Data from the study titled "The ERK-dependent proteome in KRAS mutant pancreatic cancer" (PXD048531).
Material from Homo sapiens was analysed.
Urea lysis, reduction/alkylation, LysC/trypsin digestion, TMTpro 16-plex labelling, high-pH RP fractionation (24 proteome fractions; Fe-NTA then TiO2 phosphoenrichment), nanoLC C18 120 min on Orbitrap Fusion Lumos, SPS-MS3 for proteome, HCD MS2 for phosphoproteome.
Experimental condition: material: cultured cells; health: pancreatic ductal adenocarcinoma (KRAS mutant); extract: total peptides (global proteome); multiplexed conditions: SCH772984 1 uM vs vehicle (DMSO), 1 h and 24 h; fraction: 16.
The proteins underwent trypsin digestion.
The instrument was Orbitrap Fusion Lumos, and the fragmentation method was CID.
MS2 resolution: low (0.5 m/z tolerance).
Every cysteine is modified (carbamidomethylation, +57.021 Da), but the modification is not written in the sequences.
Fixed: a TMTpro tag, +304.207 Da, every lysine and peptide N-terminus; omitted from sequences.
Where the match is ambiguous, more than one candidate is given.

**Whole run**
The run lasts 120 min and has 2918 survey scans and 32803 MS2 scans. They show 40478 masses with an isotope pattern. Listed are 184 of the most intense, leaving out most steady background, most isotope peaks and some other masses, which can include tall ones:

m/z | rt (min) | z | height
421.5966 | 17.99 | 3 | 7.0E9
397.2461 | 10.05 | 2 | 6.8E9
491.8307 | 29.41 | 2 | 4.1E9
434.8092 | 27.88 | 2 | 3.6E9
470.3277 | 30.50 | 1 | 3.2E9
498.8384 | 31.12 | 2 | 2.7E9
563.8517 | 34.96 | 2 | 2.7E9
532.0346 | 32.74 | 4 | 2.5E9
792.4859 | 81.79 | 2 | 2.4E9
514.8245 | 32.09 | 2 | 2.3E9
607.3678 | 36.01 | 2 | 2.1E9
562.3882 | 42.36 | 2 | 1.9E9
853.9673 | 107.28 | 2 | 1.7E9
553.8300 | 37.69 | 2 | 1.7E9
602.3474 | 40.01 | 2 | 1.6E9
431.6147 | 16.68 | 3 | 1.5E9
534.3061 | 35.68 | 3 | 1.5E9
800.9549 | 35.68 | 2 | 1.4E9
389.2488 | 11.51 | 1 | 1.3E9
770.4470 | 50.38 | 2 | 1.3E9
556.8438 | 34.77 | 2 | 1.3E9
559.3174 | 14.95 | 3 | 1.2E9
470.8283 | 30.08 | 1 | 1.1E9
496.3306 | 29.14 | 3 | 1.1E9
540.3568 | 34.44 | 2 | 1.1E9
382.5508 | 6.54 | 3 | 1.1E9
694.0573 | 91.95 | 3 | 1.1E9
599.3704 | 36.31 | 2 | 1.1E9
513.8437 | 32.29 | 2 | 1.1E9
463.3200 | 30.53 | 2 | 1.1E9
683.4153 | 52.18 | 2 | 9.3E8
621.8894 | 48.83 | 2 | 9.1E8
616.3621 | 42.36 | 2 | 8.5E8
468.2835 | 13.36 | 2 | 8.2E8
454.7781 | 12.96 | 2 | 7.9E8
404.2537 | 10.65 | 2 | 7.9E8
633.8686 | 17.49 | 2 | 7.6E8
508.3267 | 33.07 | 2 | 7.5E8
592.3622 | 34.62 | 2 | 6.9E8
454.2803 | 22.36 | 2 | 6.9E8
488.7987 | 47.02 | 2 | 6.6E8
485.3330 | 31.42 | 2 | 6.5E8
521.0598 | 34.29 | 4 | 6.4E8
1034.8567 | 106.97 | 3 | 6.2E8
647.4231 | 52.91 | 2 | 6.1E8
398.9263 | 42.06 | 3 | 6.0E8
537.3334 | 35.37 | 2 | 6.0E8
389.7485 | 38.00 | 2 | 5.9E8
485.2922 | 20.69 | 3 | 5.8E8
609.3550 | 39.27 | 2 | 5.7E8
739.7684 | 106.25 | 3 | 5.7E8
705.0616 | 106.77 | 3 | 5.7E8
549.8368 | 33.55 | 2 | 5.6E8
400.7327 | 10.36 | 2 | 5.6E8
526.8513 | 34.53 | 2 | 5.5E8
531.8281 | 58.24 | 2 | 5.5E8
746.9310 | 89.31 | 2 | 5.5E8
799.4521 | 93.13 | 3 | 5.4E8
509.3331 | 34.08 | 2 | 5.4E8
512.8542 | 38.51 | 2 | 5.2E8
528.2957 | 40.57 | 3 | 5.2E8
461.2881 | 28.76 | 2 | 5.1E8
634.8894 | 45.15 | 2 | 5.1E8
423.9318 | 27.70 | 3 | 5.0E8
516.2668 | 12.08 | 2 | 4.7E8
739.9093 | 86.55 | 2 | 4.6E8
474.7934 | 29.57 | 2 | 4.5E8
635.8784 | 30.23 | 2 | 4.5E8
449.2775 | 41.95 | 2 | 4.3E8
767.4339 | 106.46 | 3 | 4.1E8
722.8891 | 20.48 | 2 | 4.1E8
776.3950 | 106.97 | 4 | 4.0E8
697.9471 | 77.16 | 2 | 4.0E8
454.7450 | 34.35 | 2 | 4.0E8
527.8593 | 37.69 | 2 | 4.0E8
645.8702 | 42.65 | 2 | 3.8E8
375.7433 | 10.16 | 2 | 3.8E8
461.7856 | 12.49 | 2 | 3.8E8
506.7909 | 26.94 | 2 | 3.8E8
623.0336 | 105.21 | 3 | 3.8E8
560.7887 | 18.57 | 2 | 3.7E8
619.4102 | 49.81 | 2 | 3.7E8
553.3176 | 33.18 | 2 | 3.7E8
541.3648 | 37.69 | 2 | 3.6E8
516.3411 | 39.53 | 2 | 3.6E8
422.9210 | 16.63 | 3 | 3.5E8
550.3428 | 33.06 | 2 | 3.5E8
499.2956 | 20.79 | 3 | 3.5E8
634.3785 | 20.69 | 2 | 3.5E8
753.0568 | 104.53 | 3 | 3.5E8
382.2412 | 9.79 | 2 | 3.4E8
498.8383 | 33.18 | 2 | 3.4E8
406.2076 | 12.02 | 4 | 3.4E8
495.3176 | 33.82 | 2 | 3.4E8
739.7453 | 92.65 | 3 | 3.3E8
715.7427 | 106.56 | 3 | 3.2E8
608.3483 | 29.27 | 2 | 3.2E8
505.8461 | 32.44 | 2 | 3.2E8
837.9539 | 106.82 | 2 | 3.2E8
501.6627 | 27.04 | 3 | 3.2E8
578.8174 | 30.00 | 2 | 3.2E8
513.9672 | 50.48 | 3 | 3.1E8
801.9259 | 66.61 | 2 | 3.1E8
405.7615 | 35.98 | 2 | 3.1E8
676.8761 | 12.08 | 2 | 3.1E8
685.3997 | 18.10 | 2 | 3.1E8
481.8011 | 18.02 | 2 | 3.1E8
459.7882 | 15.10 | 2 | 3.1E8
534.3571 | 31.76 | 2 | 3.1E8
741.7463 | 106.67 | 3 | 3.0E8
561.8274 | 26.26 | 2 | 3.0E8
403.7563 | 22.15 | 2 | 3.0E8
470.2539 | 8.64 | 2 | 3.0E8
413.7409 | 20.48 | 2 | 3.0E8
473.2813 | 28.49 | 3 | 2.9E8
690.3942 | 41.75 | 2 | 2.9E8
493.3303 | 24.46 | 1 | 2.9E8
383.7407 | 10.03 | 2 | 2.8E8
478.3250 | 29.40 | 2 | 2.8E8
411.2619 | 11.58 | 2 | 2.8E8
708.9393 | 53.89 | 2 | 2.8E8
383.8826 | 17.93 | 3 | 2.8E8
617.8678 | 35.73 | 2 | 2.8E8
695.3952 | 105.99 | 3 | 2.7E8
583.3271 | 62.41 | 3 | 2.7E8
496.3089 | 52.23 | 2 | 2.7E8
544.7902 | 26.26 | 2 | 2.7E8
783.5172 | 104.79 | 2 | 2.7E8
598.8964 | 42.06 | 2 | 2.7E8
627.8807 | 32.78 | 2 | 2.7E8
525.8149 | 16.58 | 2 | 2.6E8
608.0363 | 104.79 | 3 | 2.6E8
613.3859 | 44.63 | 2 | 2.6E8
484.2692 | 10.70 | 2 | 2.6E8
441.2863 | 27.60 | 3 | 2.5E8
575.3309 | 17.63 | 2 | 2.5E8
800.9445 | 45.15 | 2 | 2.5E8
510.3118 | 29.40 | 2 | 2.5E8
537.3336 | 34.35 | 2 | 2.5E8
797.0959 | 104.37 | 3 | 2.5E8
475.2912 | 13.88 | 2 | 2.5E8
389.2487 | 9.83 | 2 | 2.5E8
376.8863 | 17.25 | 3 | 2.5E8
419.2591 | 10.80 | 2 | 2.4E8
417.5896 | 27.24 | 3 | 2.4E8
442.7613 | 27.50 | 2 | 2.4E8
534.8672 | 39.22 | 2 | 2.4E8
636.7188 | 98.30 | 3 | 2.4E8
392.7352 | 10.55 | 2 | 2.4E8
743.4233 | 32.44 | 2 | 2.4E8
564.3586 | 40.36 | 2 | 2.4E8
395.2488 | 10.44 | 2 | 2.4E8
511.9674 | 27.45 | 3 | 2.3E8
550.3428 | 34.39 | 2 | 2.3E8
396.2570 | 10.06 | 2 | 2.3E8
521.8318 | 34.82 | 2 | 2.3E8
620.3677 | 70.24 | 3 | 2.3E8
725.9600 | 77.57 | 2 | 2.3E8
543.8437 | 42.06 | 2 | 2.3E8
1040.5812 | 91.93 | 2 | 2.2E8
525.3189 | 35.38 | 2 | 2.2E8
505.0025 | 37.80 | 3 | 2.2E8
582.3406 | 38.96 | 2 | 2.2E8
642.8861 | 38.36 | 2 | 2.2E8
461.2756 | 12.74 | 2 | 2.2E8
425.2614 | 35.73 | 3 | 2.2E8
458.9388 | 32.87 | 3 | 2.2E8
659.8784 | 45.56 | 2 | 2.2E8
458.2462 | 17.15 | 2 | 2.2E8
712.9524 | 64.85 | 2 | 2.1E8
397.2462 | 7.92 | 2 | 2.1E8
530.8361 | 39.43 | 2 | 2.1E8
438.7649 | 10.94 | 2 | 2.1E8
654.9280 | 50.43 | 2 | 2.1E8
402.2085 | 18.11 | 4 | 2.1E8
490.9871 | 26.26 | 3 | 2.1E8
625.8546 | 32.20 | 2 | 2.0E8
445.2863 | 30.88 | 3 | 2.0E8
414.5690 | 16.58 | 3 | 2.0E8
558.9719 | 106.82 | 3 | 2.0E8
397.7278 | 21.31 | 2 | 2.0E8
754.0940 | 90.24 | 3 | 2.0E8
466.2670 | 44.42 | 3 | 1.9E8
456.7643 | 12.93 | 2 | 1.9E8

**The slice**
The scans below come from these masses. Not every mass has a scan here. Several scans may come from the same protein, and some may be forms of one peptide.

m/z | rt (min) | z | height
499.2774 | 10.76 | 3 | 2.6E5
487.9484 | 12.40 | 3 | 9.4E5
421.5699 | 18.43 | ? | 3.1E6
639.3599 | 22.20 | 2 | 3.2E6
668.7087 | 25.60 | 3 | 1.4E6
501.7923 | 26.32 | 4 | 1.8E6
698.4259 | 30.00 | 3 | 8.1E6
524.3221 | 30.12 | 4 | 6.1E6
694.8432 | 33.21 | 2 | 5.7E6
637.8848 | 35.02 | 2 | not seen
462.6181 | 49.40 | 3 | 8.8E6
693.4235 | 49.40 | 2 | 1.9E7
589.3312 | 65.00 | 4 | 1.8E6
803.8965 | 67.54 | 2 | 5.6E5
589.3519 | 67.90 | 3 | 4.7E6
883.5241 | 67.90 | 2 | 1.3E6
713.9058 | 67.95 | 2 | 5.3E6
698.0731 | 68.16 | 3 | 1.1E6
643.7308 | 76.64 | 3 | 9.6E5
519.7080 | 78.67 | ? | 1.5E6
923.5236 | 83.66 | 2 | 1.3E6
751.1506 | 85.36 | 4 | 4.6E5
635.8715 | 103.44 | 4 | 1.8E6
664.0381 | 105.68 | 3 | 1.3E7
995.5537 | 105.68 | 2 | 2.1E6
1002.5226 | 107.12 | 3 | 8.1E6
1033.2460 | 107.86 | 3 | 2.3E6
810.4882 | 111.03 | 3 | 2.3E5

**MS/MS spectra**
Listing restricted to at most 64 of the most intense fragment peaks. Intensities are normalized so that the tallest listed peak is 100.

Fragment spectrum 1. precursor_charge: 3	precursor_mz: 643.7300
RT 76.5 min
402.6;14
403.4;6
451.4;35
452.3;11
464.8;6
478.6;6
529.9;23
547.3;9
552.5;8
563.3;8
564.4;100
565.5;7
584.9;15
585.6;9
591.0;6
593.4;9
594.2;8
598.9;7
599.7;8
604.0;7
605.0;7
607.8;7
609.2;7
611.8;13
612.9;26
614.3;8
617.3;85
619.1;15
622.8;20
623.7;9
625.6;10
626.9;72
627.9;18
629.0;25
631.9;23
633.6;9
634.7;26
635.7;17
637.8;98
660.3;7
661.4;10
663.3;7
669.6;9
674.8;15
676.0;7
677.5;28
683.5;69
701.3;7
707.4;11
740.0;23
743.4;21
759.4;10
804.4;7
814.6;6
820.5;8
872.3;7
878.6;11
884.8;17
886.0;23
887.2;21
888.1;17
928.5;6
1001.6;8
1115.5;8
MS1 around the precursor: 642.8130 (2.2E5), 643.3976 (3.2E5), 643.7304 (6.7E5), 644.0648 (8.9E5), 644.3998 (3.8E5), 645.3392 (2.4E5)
What each peak is:
  451.4 y1 +K
  564.4 y2 +L
  677.5 y3 +I
  814.6 y4 +H
  928.5 y5 +N
  464.8 y5 2+
  660.3 b3 +VQQ
  759.4 b4 +V
  1001.6 b6 +IE
  1115.5 b7 +N
  626.9 b8 2+ +H
  683.5 b9 2+ +I
  740.0 b10 2+ +L
  547.3 y2-NH3
  637.8 precursor-H2O 3+
  452.3 y1 isotope
  565.5 y2 isotope
Shortlist:
1) VQQVIENHILK (confident, 99%)

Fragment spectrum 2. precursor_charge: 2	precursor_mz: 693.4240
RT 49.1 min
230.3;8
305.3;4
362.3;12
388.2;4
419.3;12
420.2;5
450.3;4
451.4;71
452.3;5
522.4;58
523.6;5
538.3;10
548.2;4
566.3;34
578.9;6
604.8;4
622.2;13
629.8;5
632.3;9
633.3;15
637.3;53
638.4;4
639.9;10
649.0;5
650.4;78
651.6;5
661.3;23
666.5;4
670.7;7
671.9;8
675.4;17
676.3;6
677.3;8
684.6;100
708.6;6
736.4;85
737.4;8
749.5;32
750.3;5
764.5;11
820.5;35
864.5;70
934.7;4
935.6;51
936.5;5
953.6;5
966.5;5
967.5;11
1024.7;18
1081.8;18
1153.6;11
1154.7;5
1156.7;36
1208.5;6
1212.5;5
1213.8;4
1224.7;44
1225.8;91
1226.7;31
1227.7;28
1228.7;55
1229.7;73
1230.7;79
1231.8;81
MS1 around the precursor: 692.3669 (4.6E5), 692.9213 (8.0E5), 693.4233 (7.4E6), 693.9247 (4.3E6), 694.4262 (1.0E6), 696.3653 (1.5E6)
What each peak is:
  451.4 y1 +K
  522.4 y2 +A
  650.4 y3 +Q
  749.5 y4 +V
  820.5 y5 +A
  967.5 y6 +F
  1024.7 y7 +G
  362.3 b1 +G
  419.3 b2 +G
  566.3 b3 +F
  637.3 b4 +A
  736.4 b5 +V
  864.5 b6 +Q
  935.6 b7 +A
  633.3 y3-NH3
  548.2 b3-H2O
  538.3 a3
  684.6 precursor-H2O 2+
  452.3 y1 isotope
  523.6 y2 isotope
  638.4 b4 isotope
  651.6 y3 isotope
  737.4 b5 isotope
  750.3 y4 isotope
  936.5 b7 isotope
Shortlist:
1) GGFAVQAK (confident, 99%)

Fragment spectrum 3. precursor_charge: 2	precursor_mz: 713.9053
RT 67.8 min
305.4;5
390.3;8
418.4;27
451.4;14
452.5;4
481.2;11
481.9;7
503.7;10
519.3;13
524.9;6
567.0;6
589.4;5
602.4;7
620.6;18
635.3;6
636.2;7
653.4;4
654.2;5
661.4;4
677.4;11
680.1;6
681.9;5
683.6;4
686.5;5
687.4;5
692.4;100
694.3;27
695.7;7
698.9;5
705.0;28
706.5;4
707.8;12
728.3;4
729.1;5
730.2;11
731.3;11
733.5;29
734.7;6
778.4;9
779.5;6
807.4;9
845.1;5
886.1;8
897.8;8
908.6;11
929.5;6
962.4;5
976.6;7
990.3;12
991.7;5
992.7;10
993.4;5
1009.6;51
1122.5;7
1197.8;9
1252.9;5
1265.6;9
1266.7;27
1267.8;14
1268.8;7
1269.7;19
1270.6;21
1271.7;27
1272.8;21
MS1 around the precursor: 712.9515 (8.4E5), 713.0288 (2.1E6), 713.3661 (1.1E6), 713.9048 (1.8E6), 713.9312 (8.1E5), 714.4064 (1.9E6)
What each peak is:
  694.3 y5
  807.4 y6 +I
  908.6 y7 +T
  1009.6 y8 +T
  418.4 b1 +I
  519.3 b2 +T
  620.6 b3 +T
  733.5 b4 +I
  929.5 b6 +PV
  1252.9 b8 +CY
  481.2 y3-NH3
  677.4 y5-NH3
  602.4 b3-H2O
  390.3 a1
  705.0 precursor-H2O 2+
Shortlist:
1) ITTIPVCYR (confident, 99%)

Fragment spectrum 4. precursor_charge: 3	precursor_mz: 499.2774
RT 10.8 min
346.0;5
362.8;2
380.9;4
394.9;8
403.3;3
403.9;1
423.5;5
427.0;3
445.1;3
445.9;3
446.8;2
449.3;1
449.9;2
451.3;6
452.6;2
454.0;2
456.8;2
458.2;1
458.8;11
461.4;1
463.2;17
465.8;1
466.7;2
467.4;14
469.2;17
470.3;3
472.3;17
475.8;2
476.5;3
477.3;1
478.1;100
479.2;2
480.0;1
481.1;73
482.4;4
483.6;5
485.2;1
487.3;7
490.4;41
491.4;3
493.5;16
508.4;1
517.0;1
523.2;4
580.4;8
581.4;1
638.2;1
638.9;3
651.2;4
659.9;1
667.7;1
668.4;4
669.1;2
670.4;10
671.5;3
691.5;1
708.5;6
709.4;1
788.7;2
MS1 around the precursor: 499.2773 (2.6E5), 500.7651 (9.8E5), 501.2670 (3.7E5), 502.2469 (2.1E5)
What each peak is:
  451.3 y1 +K
  708.5 y3 +QE
  394.9 b4 2+
  458.8 b5 2+ or y5 2+
  493.5 precursor-H2O 3+
  709.4 y3 isotope
Shortlist:
1) M(ox)QAHQEK (fairly confident, 90%)

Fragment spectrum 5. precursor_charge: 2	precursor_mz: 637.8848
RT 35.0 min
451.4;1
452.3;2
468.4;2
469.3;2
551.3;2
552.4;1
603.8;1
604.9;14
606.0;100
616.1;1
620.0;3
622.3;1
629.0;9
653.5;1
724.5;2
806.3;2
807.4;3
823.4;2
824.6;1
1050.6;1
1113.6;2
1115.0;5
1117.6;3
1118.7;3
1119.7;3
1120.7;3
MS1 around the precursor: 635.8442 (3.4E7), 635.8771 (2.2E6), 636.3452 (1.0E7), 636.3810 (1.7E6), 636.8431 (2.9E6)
What each peak is: none made
Shortlist: no reliable match

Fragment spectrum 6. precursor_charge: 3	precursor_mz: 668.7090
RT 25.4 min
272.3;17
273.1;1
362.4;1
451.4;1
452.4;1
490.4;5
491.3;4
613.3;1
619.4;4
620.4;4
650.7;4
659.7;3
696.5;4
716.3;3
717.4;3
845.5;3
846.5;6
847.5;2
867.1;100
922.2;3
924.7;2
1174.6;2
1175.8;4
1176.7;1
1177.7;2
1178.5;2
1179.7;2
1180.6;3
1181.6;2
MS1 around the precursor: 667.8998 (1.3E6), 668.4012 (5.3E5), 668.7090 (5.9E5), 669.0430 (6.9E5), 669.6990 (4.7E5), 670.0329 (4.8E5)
What each peak is:
  272.3 y2 +PR
  613.3 y5 +PED
  696.5 b8 2+
  867.1 b11 2+ +PED
Shortlist:
1) NQAAQAAKPEDPR (tentative, 60%)

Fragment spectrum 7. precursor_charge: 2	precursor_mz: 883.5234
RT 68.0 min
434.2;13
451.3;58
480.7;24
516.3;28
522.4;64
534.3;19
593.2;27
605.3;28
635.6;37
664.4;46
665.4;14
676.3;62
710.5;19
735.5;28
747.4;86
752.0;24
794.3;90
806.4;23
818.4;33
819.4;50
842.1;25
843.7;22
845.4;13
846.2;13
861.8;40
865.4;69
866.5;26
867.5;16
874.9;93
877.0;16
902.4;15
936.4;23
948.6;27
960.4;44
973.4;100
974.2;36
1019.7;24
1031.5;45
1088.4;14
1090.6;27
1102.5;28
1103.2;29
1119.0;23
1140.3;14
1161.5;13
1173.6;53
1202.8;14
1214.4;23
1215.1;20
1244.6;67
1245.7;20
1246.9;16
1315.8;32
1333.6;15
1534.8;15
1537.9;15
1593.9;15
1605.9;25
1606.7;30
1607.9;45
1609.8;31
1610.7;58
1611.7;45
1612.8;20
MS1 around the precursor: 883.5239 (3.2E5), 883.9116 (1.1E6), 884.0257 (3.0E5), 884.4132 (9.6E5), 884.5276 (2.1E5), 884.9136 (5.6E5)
What each peak is:
  451.3 y1 +K
  522.4 y2 +A
  593.2 y3 +A
  664.4 y4 +A
  735.5 y5 +A
  806.4 y6 +A
  948.6 y8 +AA
  1019.7 y9 +A
  1090.6 y10 +A
  1161.5 y11 +A
  534.3 b3 +SAA
  605.3 b4 +A
  676.3 b5 +A
  747.4 b6 +A
  818.4 b7 +A
  960.4 b9 +AA
  1031.5 b10 +A
  1102.5 b11 +A
  1173.6 b12 +A
  1244.6 b13 +A
  1315.8 b14 +A
  434.2 y1-NH3
  516.3 b3-H2O
  874.9 precursor-H2O 2+
  665.4 y4 isotope
  1245.7 b13 isotope
Shortlist:
1) SAAAAAAAAAAAAAK (confident, 99%)

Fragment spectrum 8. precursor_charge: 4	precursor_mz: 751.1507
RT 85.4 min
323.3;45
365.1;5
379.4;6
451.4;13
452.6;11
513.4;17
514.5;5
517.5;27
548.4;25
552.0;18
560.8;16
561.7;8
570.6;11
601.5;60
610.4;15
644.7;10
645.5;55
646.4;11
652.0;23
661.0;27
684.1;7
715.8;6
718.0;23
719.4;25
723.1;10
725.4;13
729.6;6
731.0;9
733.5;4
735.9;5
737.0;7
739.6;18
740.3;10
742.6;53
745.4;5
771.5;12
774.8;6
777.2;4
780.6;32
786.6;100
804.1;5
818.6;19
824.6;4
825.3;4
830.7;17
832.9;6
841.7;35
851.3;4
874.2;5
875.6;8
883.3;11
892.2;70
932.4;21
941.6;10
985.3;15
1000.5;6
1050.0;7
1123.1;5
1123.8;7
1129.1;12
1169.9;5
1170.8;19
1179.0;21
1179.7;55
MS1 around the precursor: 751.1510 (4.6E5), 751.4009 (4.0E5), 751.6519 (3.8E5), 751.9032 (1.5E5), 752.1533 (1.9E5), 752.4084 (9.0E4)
What each peak is:
  451.4 y1 +K
  548.4 y2 +P
  645.5 y3 +P
  323.3 y3 2+
  570.6 y7 2+
  684.1 y9 2+ +NL
  841.7 y11 2+ +WE
  892.2 y12 2+ +T
  941.6 y13 2+ +V
  985.3 y14 2+ +S
  1123.1 y16 2+ +FE
  830.7 y18 3+ +PF
  513.4 b2 +AH
  610.4 b3 +P
  379.4 b4 2+ +F
  517.5 b6 2+ +FE
  560.8 b7 2+ +S
  661.0 b9 2+ +VT
  818.6 b11 2+ +WE
  875.6 b12 2+ +N
  1000.5 b14 2+ +LH
  1129.1 b16 2+ +QQ
  1179.0 b17 2+ +T
  786.6 b17 3+
  739.6 y10-H2O 2+ or b4-H2O
  514.5 b2 isotope
  646.4 y3 isotope
Shortlist:
1) AHPFFESVTWENLHQQTPPK (confident, 99%)

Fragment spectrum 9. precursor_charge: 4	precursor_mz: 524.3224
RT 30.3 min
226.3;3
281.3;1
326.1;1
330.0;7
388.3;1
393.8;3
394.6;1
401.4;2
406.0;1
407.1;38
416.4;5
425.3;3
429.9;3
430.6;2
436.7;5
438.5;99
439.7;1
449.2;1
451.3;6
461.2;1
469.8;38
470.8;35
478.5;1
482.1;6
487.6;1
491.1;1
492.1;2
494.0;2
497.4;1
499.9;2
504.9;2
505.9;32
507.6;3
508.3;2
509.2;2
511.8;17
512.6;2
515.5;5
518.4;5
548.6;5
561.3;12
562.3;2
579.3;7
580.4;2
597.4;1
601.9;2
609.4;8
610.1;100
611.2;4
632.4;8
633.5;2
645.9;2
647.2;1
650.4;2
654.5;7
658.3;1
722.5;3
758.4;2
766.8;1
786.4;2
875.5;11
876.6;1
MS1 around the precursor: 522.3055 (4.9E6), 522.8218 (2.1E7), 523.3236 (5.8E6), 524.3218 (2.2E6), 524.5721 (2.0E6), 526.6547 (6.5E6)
What each peak is:
  451.3 y1 +K
  226.3 y1 2+
  579.3 y2 +Q
  875.5 y5 +PQA
  438.5 y5 2+
  654.5 y6 2+ +K
  511.8 y8 3+ +PQ
  561.3 b2 +QQ
  610.1 b5 2+ +PQK
  722.5 b7 2+ +PQ
  632.4 y3-H2O
  562.3 b2 isotope
  580.4 y2 isotope
  633.5 y3-H2O isotope
  876.6 y5 isotope
Shortlist:
1) QQPQKPQAQK via the M+1 peak (confident, 99%)

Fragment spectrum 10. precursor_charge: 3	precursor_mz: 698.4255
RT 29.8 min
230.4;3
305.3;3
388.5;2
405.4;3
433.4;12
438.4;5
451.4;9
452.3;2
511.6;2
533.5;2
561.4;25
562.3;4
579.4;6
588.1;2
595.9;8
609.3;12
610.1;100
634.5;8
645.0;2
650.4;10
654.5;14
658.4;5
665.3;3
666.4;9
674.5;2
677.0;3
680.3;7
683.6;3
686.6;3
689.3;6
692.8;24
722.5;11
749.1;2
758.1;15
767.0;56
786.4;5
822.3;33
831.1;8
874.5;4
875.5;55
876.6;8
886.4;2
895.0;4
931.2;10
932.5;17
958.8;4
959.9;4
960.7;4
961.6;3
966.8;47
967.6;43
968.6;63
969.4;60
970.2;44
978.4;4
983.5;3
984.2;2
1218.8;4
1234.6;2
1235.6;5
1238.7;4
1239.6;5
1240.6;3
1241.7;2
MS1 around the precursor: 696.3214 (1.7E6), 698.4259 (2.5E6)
What each peak is:
  451.4 y1 +K
  579.4 y2 +Q
  650.4 y3 +A
  875.5 y5 +PQ
  438.4 y5 2+
  654.5 y6 2+ +K
  767.0 y8 2+ +PQ
  831.1 y9 2+ +Q
  561.4 b2 +QQ
  786.4 b4 +PQ
  1218.8 b5 +K
  610.1 b5 2+
  722.5 b7 2+ +PQ
  758.1 b8 2+ +A
  822.3 b9 2+ +Q
  405.4 a1
  533.5 a2
  433.4 b1 or y1-H2O
  692.8 precursor-H2O 3+
  452.3 y1 isotope
  876.6 y5 isotope
Shortlist:
1) QQPQKPQAQK (confident, 99%)

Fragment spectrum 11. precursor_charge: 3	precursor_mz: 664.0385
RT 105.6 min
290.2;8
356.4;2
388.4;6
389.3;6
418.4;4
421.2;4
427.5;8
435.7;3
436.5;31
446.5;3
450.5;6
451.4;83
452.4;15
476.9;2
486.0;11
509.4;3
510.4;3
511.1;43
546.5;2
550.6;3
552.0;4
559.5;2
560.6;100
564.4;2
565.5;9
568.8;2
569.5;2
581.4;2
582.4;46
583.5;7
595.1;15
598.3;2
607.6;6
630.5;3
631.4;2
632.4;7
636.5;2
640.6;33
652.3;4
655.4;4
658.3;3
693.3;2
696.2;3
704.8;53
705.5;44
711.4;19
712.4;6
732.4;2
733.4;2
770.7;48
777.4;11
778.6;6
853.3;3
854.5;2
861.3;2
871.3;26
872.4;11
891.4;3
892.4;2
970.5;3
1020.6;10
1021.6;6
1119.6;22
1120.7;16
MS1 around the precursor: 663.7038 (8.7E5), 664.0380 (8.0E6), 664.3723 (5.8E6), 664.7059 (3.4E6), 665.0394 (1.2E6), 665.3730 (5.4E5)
What each peak is:
  451.4 y1 +K
  582.4 y2 +M
  711.4 y3 +E
  871.3 y4 +C
  436.5 y4 2+
  970.5 y5 +V
  486.0 y5 2+
  607.6 y7 2+ +NE
  418.4 b1 +L
  565.5 b2 +F
  777.4 b4 +VI
  891.4 b5 +N
  446.5 b5 2+
  1020.6 b6 +E
  511.1 b6 2+
  1119.6 b7 +V
  560.6 b7 2+
  640.6 b8 2+ +C
  704.8 b9 2+ +E
  770.7 b10 2+ +M
  564.4 y2-H2O
  693.3 y3-H2O
  853.3 y4-H2O
  658.3 precursor-H2O 3+
  452.4 y1 isotope
  583.5 y2 isotope
  712.4 y3 isotope
  778.6 b4 isotope
  854.5 y4-H2O isotope
  872.4 y4 isotope
  892.4 b5 isotope
  1021.6 b6 isotope
  1120.7 b7 isotope
Shortlist:
1) LFVINEVCEMK (confident, 99%)

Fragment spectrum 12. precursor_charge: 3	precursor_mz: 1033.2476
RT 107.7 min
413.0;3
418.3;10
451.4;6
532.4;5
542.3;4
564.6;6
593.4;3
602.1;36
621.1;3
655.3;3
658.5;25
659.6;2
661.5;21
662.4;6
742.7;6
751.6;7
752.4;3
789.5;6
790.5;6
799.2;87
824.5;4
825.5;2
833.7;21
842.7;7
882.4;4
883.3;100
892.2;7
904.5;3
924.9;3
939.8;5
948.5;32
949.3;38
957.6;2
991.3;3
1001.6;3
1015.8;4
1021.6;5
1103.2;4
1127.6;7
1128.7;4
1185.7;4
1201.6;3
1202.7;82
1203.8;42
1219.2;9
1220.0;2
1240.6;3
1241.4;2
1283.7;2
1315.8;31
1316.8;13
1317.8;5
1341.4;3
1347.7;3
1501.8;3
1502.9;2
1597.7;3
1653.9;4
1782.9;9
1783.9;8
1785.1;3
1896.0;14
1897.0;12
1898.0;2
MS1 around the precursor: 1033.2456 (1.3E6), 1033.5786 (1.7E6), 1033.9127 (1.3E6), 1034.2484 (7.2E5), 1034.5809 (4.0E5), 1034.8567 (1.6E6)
What each peak is:
  451.4 y1 +K
  661.5 y3 +PL
  790.5 y4 +E
  904.5 y5 +N
  1202.7 y8 +PNS
  602.1 y8 2+
  1315.8 y9 +I
  658.5 y9 2+
  1501.8 y11 +SV
  751.6 y11 2+
  1283.7 y21 2+
  418.3 b1 +L
  532.4 b2 +N
  789.5 b4 +PC
  957.6 b6 +PA
  1127.6 b8 +GI
  1240.6 b9 +I
  799.2 b12 2+ +DQL
  842.7 b13 2+ +S
  1782.9 b14 +V
  892.2 b14 2+
  1896.0 b15 +I
  948.5 b15 2+
  1219.2 b20 2+
  1185.7 y8-NH3
  833.7 b13-H2O 2+
  883.3 b14-H2O 2+
  662.4 y3 isotope
  1128.7 b8 isotope
  1203.8 y8 isotope
  1316.8 y9 isotope
  1502.9 y11 isotope
  1783.9 b14 isotope
  1897.0 b15 isotope
Shortlist:
1) LNPCPAGIIDQLSVIPNSNEPLK (confident, 99%)

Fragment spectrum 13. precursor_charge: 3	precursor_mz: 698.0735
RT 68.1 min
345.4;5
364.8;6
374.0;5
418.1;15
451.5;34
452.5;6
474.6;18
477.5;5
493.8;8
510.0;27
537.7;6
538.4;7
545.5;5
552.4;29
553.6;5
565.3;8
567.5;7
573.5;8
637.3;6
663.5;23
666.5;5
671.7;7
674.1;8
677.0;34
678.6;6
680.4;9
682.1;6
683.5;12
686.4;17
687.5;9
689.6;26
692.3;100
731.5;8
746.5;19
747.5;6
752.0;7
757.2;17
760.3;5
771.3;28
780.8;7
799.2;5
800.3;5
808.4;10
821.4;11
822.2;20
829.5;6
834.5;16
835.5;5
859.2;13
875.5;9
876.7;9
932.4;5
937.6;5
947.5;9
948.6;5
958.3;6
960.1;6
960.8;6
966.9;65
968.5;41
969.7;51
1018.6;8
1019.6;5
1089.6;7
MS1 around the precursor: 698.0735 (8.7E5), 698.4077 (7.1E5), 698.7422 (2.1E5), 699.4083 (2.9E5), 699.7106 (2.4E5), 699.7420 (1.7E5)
What each peak is:
  451.5 y1 +K
  552.4 y2 +T
  689.6 y3 +H
  345.4 y3 2+
  746.5 y4 +G
  875.5 y5 +E
  573.5 y8 2+ +AAQ
  808.4 y12 2+
  859.2 y13 2+ +T
  477.5 b2 +AT
  834.5 b5 +PLF
  947.5 b6 +I
  1018.6 b7 +A
  510.0 b7 2+
  1089.6 b8 +A
  545.5 b8 2+
  674.1 b10 2+ +QE
  771.3 b12 2+ +GH
  821.4 b13 2+ +T
  692.3 precursor-H2O 3+
  452.5 y1 isotope
  553.6 y2 isotope
  747.5 y4 isotope
  835.5 b5 isotope
  948.6 b6 isotope
  1019.6 b7 isotope
Shortlist:
1) ATPLFIAAQEGHTK (confident, 99%)

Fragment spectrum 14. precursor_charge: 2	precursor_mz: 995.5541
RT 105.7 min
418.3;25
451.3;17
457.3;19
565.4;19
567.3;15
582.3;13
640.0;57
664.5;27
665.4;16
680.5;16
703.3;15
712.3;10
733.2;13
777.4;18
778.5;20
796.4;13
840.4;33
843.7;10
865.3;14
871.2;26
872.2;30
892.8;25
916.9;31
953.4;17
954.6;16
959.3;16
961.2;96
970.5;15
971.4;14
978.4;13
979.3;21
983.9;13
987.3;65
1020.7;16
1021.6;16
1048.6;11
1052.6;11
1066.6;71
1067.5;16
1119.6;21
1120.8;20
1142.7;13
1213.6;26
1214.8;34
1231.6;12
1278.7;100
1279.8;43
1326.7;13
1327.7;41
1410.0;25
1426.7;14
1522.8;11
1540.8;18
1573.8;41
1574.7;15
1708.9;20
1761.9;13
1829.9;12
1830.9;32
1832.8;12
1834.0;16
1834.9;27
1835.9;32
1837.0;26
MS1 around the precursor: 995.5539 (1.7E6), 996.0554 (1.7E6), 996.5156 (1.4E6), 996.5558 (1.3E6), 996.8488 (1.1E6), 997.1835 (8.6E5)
Same neutral mass as scan 11, in a different charge state and at about the same time. Recurring here: scan 11's b1, b2, b4, b6, b7, y1, y2 and y5.
What each peak is:
  451.3 y1 +K
  582.3 y2 +M
  970.5 y5 +VCE
  1213.6 y7 +NE
  1326.7 y8 +I
  418.3 b1 +L
  565.4 b2 +F
  664.5 b3 +V
  777.4 b4 +I
  1020.7 b6 +NE
  1119.6 b7 +V
  1522.8 b10-NH3
Shortlist:
1) LFVINEVCEMK (confident, 99%)

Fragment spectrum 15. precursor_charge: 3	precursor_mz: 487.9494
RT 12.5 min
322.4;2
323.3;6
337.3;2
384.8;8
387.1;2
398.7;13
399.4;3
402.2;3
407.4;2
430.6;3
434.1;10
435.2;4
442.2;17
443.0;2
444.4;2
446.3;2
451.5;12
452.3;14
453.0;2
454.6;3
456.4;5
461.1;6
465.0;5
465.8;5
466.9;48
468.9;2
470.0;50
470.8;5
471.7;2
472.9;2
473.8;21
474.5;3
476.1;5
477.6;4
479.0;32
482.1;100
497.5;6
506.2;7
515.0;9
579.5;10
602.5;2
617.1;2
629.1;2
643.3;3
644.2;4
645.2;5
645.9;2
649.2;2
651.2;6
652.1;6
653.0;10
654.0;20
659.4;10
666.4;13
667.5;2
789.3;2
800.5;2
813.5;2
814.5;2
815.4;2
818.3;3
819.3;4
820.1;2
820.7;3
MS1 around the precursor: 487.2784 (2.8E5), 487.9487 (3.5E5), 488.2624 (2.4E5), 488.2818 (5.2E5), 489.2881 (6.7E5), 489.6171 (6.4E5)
What each peak is:
  451.5 y1 +K
  579.5 y2 +Q
  666.4 y3 +S
  515.0 y7 2+
  602.5 b3 +EPA
  659.4 b4 +G
  398.7 b5 2+ +H
  442.2 b6 2+ +S
  482.1 precursor-H2O 3+
  667.5 y3 isotope
Shortlist:
1) EPAGHSQK (confident, 99%)

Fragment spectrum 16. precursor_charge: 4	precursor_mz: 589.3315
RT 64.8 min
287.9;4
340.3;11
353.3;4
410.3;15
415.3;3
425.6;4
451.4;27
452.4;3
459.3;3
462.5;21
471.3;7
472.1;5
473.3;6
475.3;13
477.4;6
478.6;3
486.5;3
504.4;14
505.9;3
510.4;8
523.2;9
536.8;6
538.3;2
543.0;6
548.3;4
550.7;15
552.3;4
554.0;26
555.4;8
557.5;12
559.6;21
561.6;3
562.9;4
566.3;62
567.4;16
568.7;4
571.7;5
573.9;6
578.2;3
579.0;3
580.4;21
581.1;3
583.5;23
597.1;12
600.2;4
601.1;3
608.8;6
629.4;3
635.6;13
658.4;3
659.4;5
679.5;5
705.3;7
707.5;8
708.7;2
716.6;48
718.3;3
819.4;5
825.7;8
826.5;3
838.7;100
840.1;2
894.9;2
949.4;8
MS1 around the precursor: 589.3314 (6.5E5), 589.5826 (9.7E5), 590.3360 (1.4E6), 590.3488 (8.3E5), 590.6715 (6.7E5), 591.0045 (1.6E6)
What each peak is:
  451.4 y1 +K
  566.3 y2 +D
  679.5 y3 +I
  340.3 y3 2+
  462.5 y5 2+ +PF
  825.7 y12 2+
  550.7 y12 3+
  705.3 b4
  523.2 b7 2+ +PSR
  716.6 b11 2+
  838.7 b13 2+ +PF
  548.3 y2-H2O
  459.3 b2-H2O
  707.5 b11-H2O 2+
  452.4 y1 isotope
  567.4 y2 isotope
Shortlist:
1) ATPMPSRPSTTPFIDK (confident, 99%)

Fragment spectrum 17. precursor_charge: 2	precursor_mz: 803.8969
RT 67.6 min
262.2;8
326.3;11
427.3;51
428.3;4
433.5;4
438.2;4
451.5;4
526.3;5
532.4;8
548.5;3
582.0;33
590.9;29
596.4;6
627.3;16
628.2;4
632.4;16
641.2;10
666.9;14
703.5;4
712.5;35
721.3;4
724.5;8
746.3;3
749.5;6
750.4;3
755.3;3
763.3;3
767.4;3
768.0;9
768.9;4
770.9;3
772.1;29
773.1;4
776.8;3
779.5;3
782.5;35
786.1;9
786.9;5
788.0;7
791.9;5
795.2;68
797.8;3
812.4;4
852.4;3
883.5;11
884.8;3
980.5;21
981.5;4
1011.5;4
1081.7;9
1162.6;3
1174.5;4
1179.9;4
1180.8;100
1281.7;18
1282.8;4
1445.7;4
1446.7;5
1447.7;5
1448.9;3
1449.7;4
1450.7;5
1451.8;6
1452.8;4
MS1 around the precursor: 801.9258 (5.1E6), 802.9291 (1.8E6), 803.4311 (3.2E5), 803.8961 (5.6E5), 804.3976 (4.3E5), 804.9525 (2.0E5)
What each peak is:
  326.3 y2 +CF
  427.3 y3 +T
  526.3 y4 +V
  627.3 y5 +T
  755.3 y6 +Q
  812.4 y7 +G
  883.5 y8 +A
  1011.5 y9 +Q
  1174.5 y10 +Y
  433.5 b1 +Q
  596.4 b2 +Y
  724.5 b3 +Q
  852.4 b5 +AG
  980.5 b6 +Q
  1081.7 b7 +T
  1180.8 b8 +V
  1281.7 b9 +T
  1162.6 b8-H2O
  767.4 a4
  795.2 precursor-H2O 2+
  428.3 y3 isotope
  628.2 y5 isotope
  981.5 b6 isotope
  1282.8 b9 isotope
Shortlist:
1) QYQAGQTVTCF (confident, 99%)

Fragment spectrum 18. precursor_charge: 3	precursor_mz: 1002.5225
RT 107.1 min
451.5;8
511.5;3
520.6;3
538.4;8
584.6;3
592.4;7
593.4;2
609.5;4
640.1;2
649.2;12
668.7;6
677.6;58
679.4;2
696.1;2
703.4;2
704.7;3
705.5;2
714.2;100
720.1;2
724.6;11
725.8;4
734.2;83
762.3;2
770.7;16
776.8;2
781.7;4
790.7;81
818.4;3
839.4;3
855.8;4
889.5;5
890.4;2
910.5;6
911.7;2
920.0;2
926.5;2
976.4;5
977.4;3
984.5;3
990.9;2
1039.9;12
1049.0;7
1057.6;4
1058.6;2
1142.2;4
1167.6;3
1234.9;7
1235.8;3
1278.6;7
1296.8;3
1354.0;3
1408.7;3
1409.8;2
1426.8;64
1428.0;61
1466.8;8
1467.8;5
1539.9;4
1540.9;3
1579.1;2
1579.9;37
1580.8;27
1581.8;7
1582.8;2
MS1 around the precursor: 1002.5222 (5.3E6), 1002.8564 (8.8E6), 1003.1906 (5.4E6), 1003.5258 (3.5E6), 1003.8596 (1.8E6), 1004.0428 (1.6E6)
What each peak is:
  451.5 y1 +K
  538.4 y2 +S
  609.5 y3 +A
  910.5 y5 +WD
  1057.6 y6 +F
  1426.8 y10
  714.2 y10 2+
  1539.9 y11 +I
  770.7 y11 2+
  855.8 y13 2+ +GL
  679.4 b4
  839.4 b5 +C
  926.5 b6 +S
  1167.6 b8 +LQ
  1296.8 b9 +E
  649.2 b9 2+
  677.6 b10 2+ +G
  1466.8 b11 +L
  734.2 b11 2+
  1579.9 b12 +I
  790.7 b12 2+
  1234.9 b20 2+
  1408.7 y10-H2O
  1039.9 b17-H2O 2+
  724.6 y4 or b11-H2O 2+
  1058.6 y6 isotope
  1467.8 b11 isotope
  1540.9 y11 isotope
  1580.8 b12 isotope
Shortlist:
1) SSLSCSLQEGLIPGSQFWDASK (confident, 99%)

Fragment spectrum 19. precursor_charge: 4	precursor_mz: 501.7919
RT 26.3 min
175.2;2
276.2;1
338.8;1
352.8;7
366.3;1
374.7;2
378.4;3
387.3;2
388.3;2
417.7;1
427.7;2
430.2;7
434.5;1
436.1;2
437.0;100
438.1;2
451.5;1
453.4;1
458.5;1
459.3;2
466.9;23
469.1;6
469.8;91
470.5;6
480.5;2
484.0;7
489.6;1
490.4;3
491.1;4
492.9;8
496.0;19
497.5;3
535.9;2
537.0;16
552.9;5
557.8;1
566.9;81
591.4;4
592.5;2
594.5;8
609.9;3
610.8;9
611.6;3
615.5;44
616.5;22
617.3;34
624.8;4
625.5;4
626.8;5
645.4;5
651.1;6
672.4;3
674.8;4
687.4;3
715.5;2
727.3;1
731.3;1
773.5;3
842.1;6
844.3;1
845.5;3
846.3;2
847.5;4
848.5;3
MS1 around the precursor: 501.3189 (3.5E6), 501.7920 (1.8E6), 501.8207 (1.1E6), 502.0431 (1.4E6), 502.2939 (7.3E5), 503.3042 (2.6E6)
What each peak is:
  437.0 y5 2+
  537.0 y7 2+ +AE
  594.5 y8 2+ +D
  651.1 y9 2+ +I
  466.9 b5 2+
  566.9 b7 2+ +AE
  615.5 b8 2+ +P
  610.8 b11 3+ +PAK
  687.4 b3-NH3
Shortlist:
1) RNEIDAEPPAKR (fairly confident, 95%)

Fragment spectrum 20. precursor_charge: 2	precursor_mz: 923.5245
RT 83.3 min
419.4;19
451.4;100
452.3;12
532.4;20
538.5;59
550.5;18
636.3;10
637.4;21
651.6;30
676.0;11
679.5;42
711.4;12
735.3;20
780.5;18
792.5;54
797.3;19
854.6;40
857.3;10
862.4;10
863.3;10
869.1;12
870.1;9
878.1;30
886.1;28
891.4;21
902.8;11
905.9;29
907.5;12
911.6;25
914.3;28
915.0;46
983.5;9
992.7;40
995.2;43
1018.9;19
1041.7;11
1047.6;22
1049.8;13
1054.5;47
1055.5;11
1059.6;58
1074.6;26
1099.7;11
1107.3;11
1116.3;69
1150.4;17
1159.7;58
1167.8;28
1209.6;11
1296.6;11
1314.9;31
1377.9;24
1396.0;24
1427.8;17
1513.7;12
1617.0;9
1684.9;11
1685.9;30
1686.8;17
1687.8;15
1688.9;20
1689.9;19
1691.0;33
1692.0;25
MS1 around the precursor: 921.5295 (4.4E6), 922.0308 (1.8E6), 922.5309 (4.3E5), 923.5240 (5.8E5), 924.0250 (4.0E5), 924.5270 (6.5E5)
What each peak is:
  451.4 y1 +K
  550.5 y2 +V
  637.4 y3 +S
  797.3 y4 +C
  854.6 y5 +G
  1054.5 y7 +EA
  1167.8 y8 +I
  1314.9 y9 +F
  1427.8 y10 +L
  419.4 b1 +N
  532.4 b2 +L
  679.5 b3 +F
  792.5 b4 +I
  992.7 b6 +EA
  1049.8 b7 +G
  1209.6 b8 +C
  1296.6 b9 +S
  1396.0 b10 +V
  780.5 y4-NH3
  907.5 y6-H2O
  1377.9 b10-H2O
  651.6 a3
  915.0 precursor-H2O 2+
  452.3 y1 isotope
  1055.5 y7 isotope
Shortlist:
1) NLFIEAGCSVK (fairly confident, 95%)

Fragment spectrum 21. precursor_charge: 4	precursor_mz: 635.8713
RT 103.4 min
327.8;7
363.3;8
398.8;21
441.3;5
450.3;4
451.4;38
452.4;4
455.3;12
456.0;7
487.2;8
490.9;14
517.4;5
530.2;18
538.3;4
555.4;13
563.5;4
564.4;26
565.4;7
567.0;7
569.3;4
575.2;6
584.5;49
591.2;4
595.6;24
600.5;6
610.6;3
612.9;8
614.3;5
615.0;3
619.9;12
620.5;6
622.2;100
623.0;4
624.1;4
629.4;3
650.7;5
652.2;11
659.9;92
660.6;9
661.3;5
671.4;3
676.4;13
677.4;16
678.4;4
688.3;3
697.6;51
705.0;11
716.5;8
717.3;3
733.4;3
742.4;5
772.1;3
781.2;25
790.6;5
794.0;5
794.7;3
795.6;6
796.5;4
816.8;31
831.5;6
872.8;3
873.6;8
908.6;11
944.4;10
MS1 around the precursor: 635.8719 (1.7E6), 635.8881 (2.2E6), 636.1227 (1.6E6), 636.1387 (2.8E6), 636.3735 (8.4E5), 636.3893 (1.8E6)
What each peak is:
  487.2 y4
  671.4 y6 +LA
  742.4 y7 +A
  567.0 y11 2+
  595.6 y12 2+ +G
  652.2 y13 2+ +L
  716.5 y14 2+ +E
  781.2 y15 2+ +E
  816.8 y16 2+ +A
  908.6 y18 2+ +AL
  944.4 y19 2+ +A
  517.4 b2 +LV
  363.3 b4 2+ +HA
  398.8 b5 2+ +A
  455.3 b6 2+ +L
  490.9 b7 2+ +A
  555.4 b8 2+ +E
  619.9 b9 2+ +E
  676.4 b10 2+ +L
  705.0 b11 2+ +G
  733.4 b12 2+ +G
  831.5 b14 2+ +PV
Shortlist:
1) LVHAALAEELGGPVHALAIQAR (confident, 99%)

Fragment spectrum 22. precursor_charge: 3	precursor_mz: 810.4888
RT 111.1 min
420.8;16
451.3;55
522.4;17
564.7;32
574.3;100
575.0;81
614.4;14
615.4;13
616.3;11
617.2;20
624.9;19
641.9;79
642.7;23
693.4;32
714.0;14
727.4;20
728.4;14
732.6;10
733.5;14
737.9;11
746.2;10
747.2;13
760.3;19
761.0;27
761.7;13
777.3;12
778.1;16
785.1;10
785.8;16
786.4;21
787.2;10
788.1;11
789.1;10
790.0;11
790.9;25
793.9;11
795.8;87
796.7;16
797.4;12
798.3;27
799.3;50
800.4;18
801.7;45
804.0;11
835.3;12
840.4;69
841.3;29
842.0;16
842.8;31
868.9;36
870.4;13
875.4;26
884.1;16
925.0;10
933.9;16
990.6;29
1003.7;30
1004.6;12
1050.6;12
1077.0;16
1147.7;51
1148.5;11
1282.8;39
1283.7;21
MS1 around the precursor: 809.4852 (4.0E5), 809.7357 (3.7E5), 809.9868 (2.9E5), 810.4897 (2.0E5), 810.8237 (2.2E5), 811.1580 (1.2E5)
What each peak is:
  451.3 y1 +K
  693.4 y3 +EL
  1050.6 y6 +PFL
  1147.7 y7 +P
  574.3 y7 2+
  624.9 y8 2+ +T
  747.2 y10 2+ +ED
  795.8 y11 2+ +P
  614.4 b3 +PVI
  727.4 b4 +L
  840.4 b5 +L
  1282.8 b9
  641.9 b9 2+
  868.9 b13 2+
  933.9 b14 2+ +E
  841.3 b5 isotope
  1148.5 y7 isotope
  1283.7 b9 isotope
Shortlist:
1) PVILLPEDTPPFLELK (confident, 99%)

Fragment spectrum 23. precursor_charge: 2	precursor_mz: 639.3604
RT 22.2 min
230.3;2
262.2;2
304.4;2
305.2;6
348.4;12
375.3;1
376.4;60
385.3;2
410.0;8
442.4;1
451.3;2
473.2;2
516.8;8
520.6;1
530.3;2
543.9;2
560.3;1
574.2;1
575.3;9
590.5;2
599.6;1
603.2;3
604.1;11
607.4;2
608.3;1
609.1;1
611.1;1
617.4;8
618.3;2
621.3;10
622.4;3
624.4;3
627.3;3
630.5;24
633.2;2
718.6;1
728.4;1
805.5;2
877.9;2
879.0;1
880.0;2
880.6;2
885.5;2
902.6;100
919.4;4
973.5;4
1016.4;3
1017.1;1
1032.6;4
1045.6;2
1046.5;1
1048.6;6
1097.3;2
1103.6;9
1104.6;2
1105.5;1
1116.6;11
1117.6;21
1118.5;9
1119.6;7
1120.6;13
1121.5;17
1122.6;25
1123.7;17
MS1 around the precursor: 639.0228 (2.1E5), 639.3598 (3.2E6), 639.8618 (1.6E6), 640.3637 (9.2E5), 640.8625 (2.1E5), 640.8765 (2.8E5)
What each peak is:
  902.6 y9
  376.4 b1 +A
  617.4 b4 +PGS
  919.4 b7 +TSN
  1032.6 b8 +L
  1103.6 b9 +A
  348.4 a1
  630.5 precursor-H2O 2+
  618.3 b4 isotope
  1104.6 b9 isotope
Shortlist:
1) APGSTSNLAR (confident, 99%)

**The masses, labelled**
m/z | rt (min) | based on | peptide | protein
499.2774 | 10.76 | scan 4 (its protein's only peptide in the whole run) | M(ox)QAHQEK | ITPRIP (rests on one peptide)
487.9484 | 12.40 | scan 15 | EPAGHSQK | PDCD11
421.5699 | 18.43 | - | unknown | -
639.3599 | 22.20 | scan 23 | APGSTSNLAR | GTSE1
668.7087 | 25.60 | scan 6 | NQAAQAAKPEDPR (uncertain) | GTSE1, if the peptide is right
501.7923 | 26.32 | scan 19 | RNEIDAEPPAKR | BRIX1
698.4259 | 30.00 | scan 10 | QQPQKPQAQK | PDCD11
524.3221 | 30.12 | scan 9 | QQPQKPQAQK via the M+1 peak | PDCD11
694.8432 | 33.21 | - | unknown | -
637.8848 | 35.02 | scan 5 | unknown | -
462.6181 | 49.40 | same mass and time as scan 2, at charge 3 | GGFAVQAK | BRIX1
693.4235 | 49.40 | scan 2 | GGFAVQAK | BRIX1
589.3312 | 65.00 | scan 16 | ATPMPSRPSTTPFIDK | MAP4
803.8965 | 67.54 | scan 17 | QYQAGQTVTCF | PDCD11
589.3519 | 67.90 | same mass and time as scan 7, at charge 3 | SAAAAAAAAAAAAAK | HMX3
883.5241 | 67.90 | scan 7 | SAAAAAAAAAAAAAK | HMX3
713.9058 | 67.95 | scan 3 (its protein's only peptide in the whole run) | ITTIPVCYR | LRCH3 (rests on one peptide)
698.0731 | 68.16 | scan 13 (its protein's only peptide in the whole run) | ATPLFIAAQEGHTK | ASB3 (rests on one peptide)
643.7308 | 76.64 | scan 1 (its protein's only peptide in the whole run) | VQQVIENHILK | RFXANK (rests on one peptide)
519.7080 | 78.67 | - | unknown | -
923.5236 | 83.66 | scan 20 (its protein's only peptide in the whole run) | NLFIEAGCSVK | PTBP3 (rests on one peptide)
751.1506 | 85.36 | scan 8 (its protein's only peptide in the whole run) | AHPFFESVTWENLHQQTPPK | PDPK1 (or a close relative) (rests on one peptide)
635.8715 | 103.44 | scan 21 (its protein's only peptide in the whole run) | LVHAALAEELGGPVHALAIQAR | BOLA1 (rests on one peptide)
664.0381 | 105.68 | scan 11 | LFVINEVCEMK | BRIX1
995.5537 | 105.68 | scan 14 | LFVINEVCEMK | BRIX1
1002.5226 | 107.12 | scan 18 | SSLSCSLQEGLIPGSQFWDASK | MSH6
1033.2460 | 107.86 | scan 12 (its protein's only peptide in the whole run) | LNPCPAGIIDQLSVIPNSNEPLK | WDR7 (rests on one peptide)
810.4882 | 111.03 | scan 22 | PVILLPEDTPPFLELK | MSH6

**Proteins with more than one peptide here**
- Scans 2, 11, 14 and 19: 3 peptides of Ribosome biogenesis protein BRX1 homolog (BRIX1, Q8TDN6). These scans cover residues 10-17, 21-32 and 100-110 of its 353 residues.
- Scans 9, 10, 15 and 17: 3 peptides of Protein RRP5 homolog (PDCD11, Q14690). These scans cover residues 621-628, 1145-1155 and 1458-1467 of its 1871 residues.
- Scans 18 and 22: 2 peptides of DNA mismatch repair protein Msh6 (MSH6, P52701). These scans cover residues 611-632 and 1077-1092 of its 1360 residues.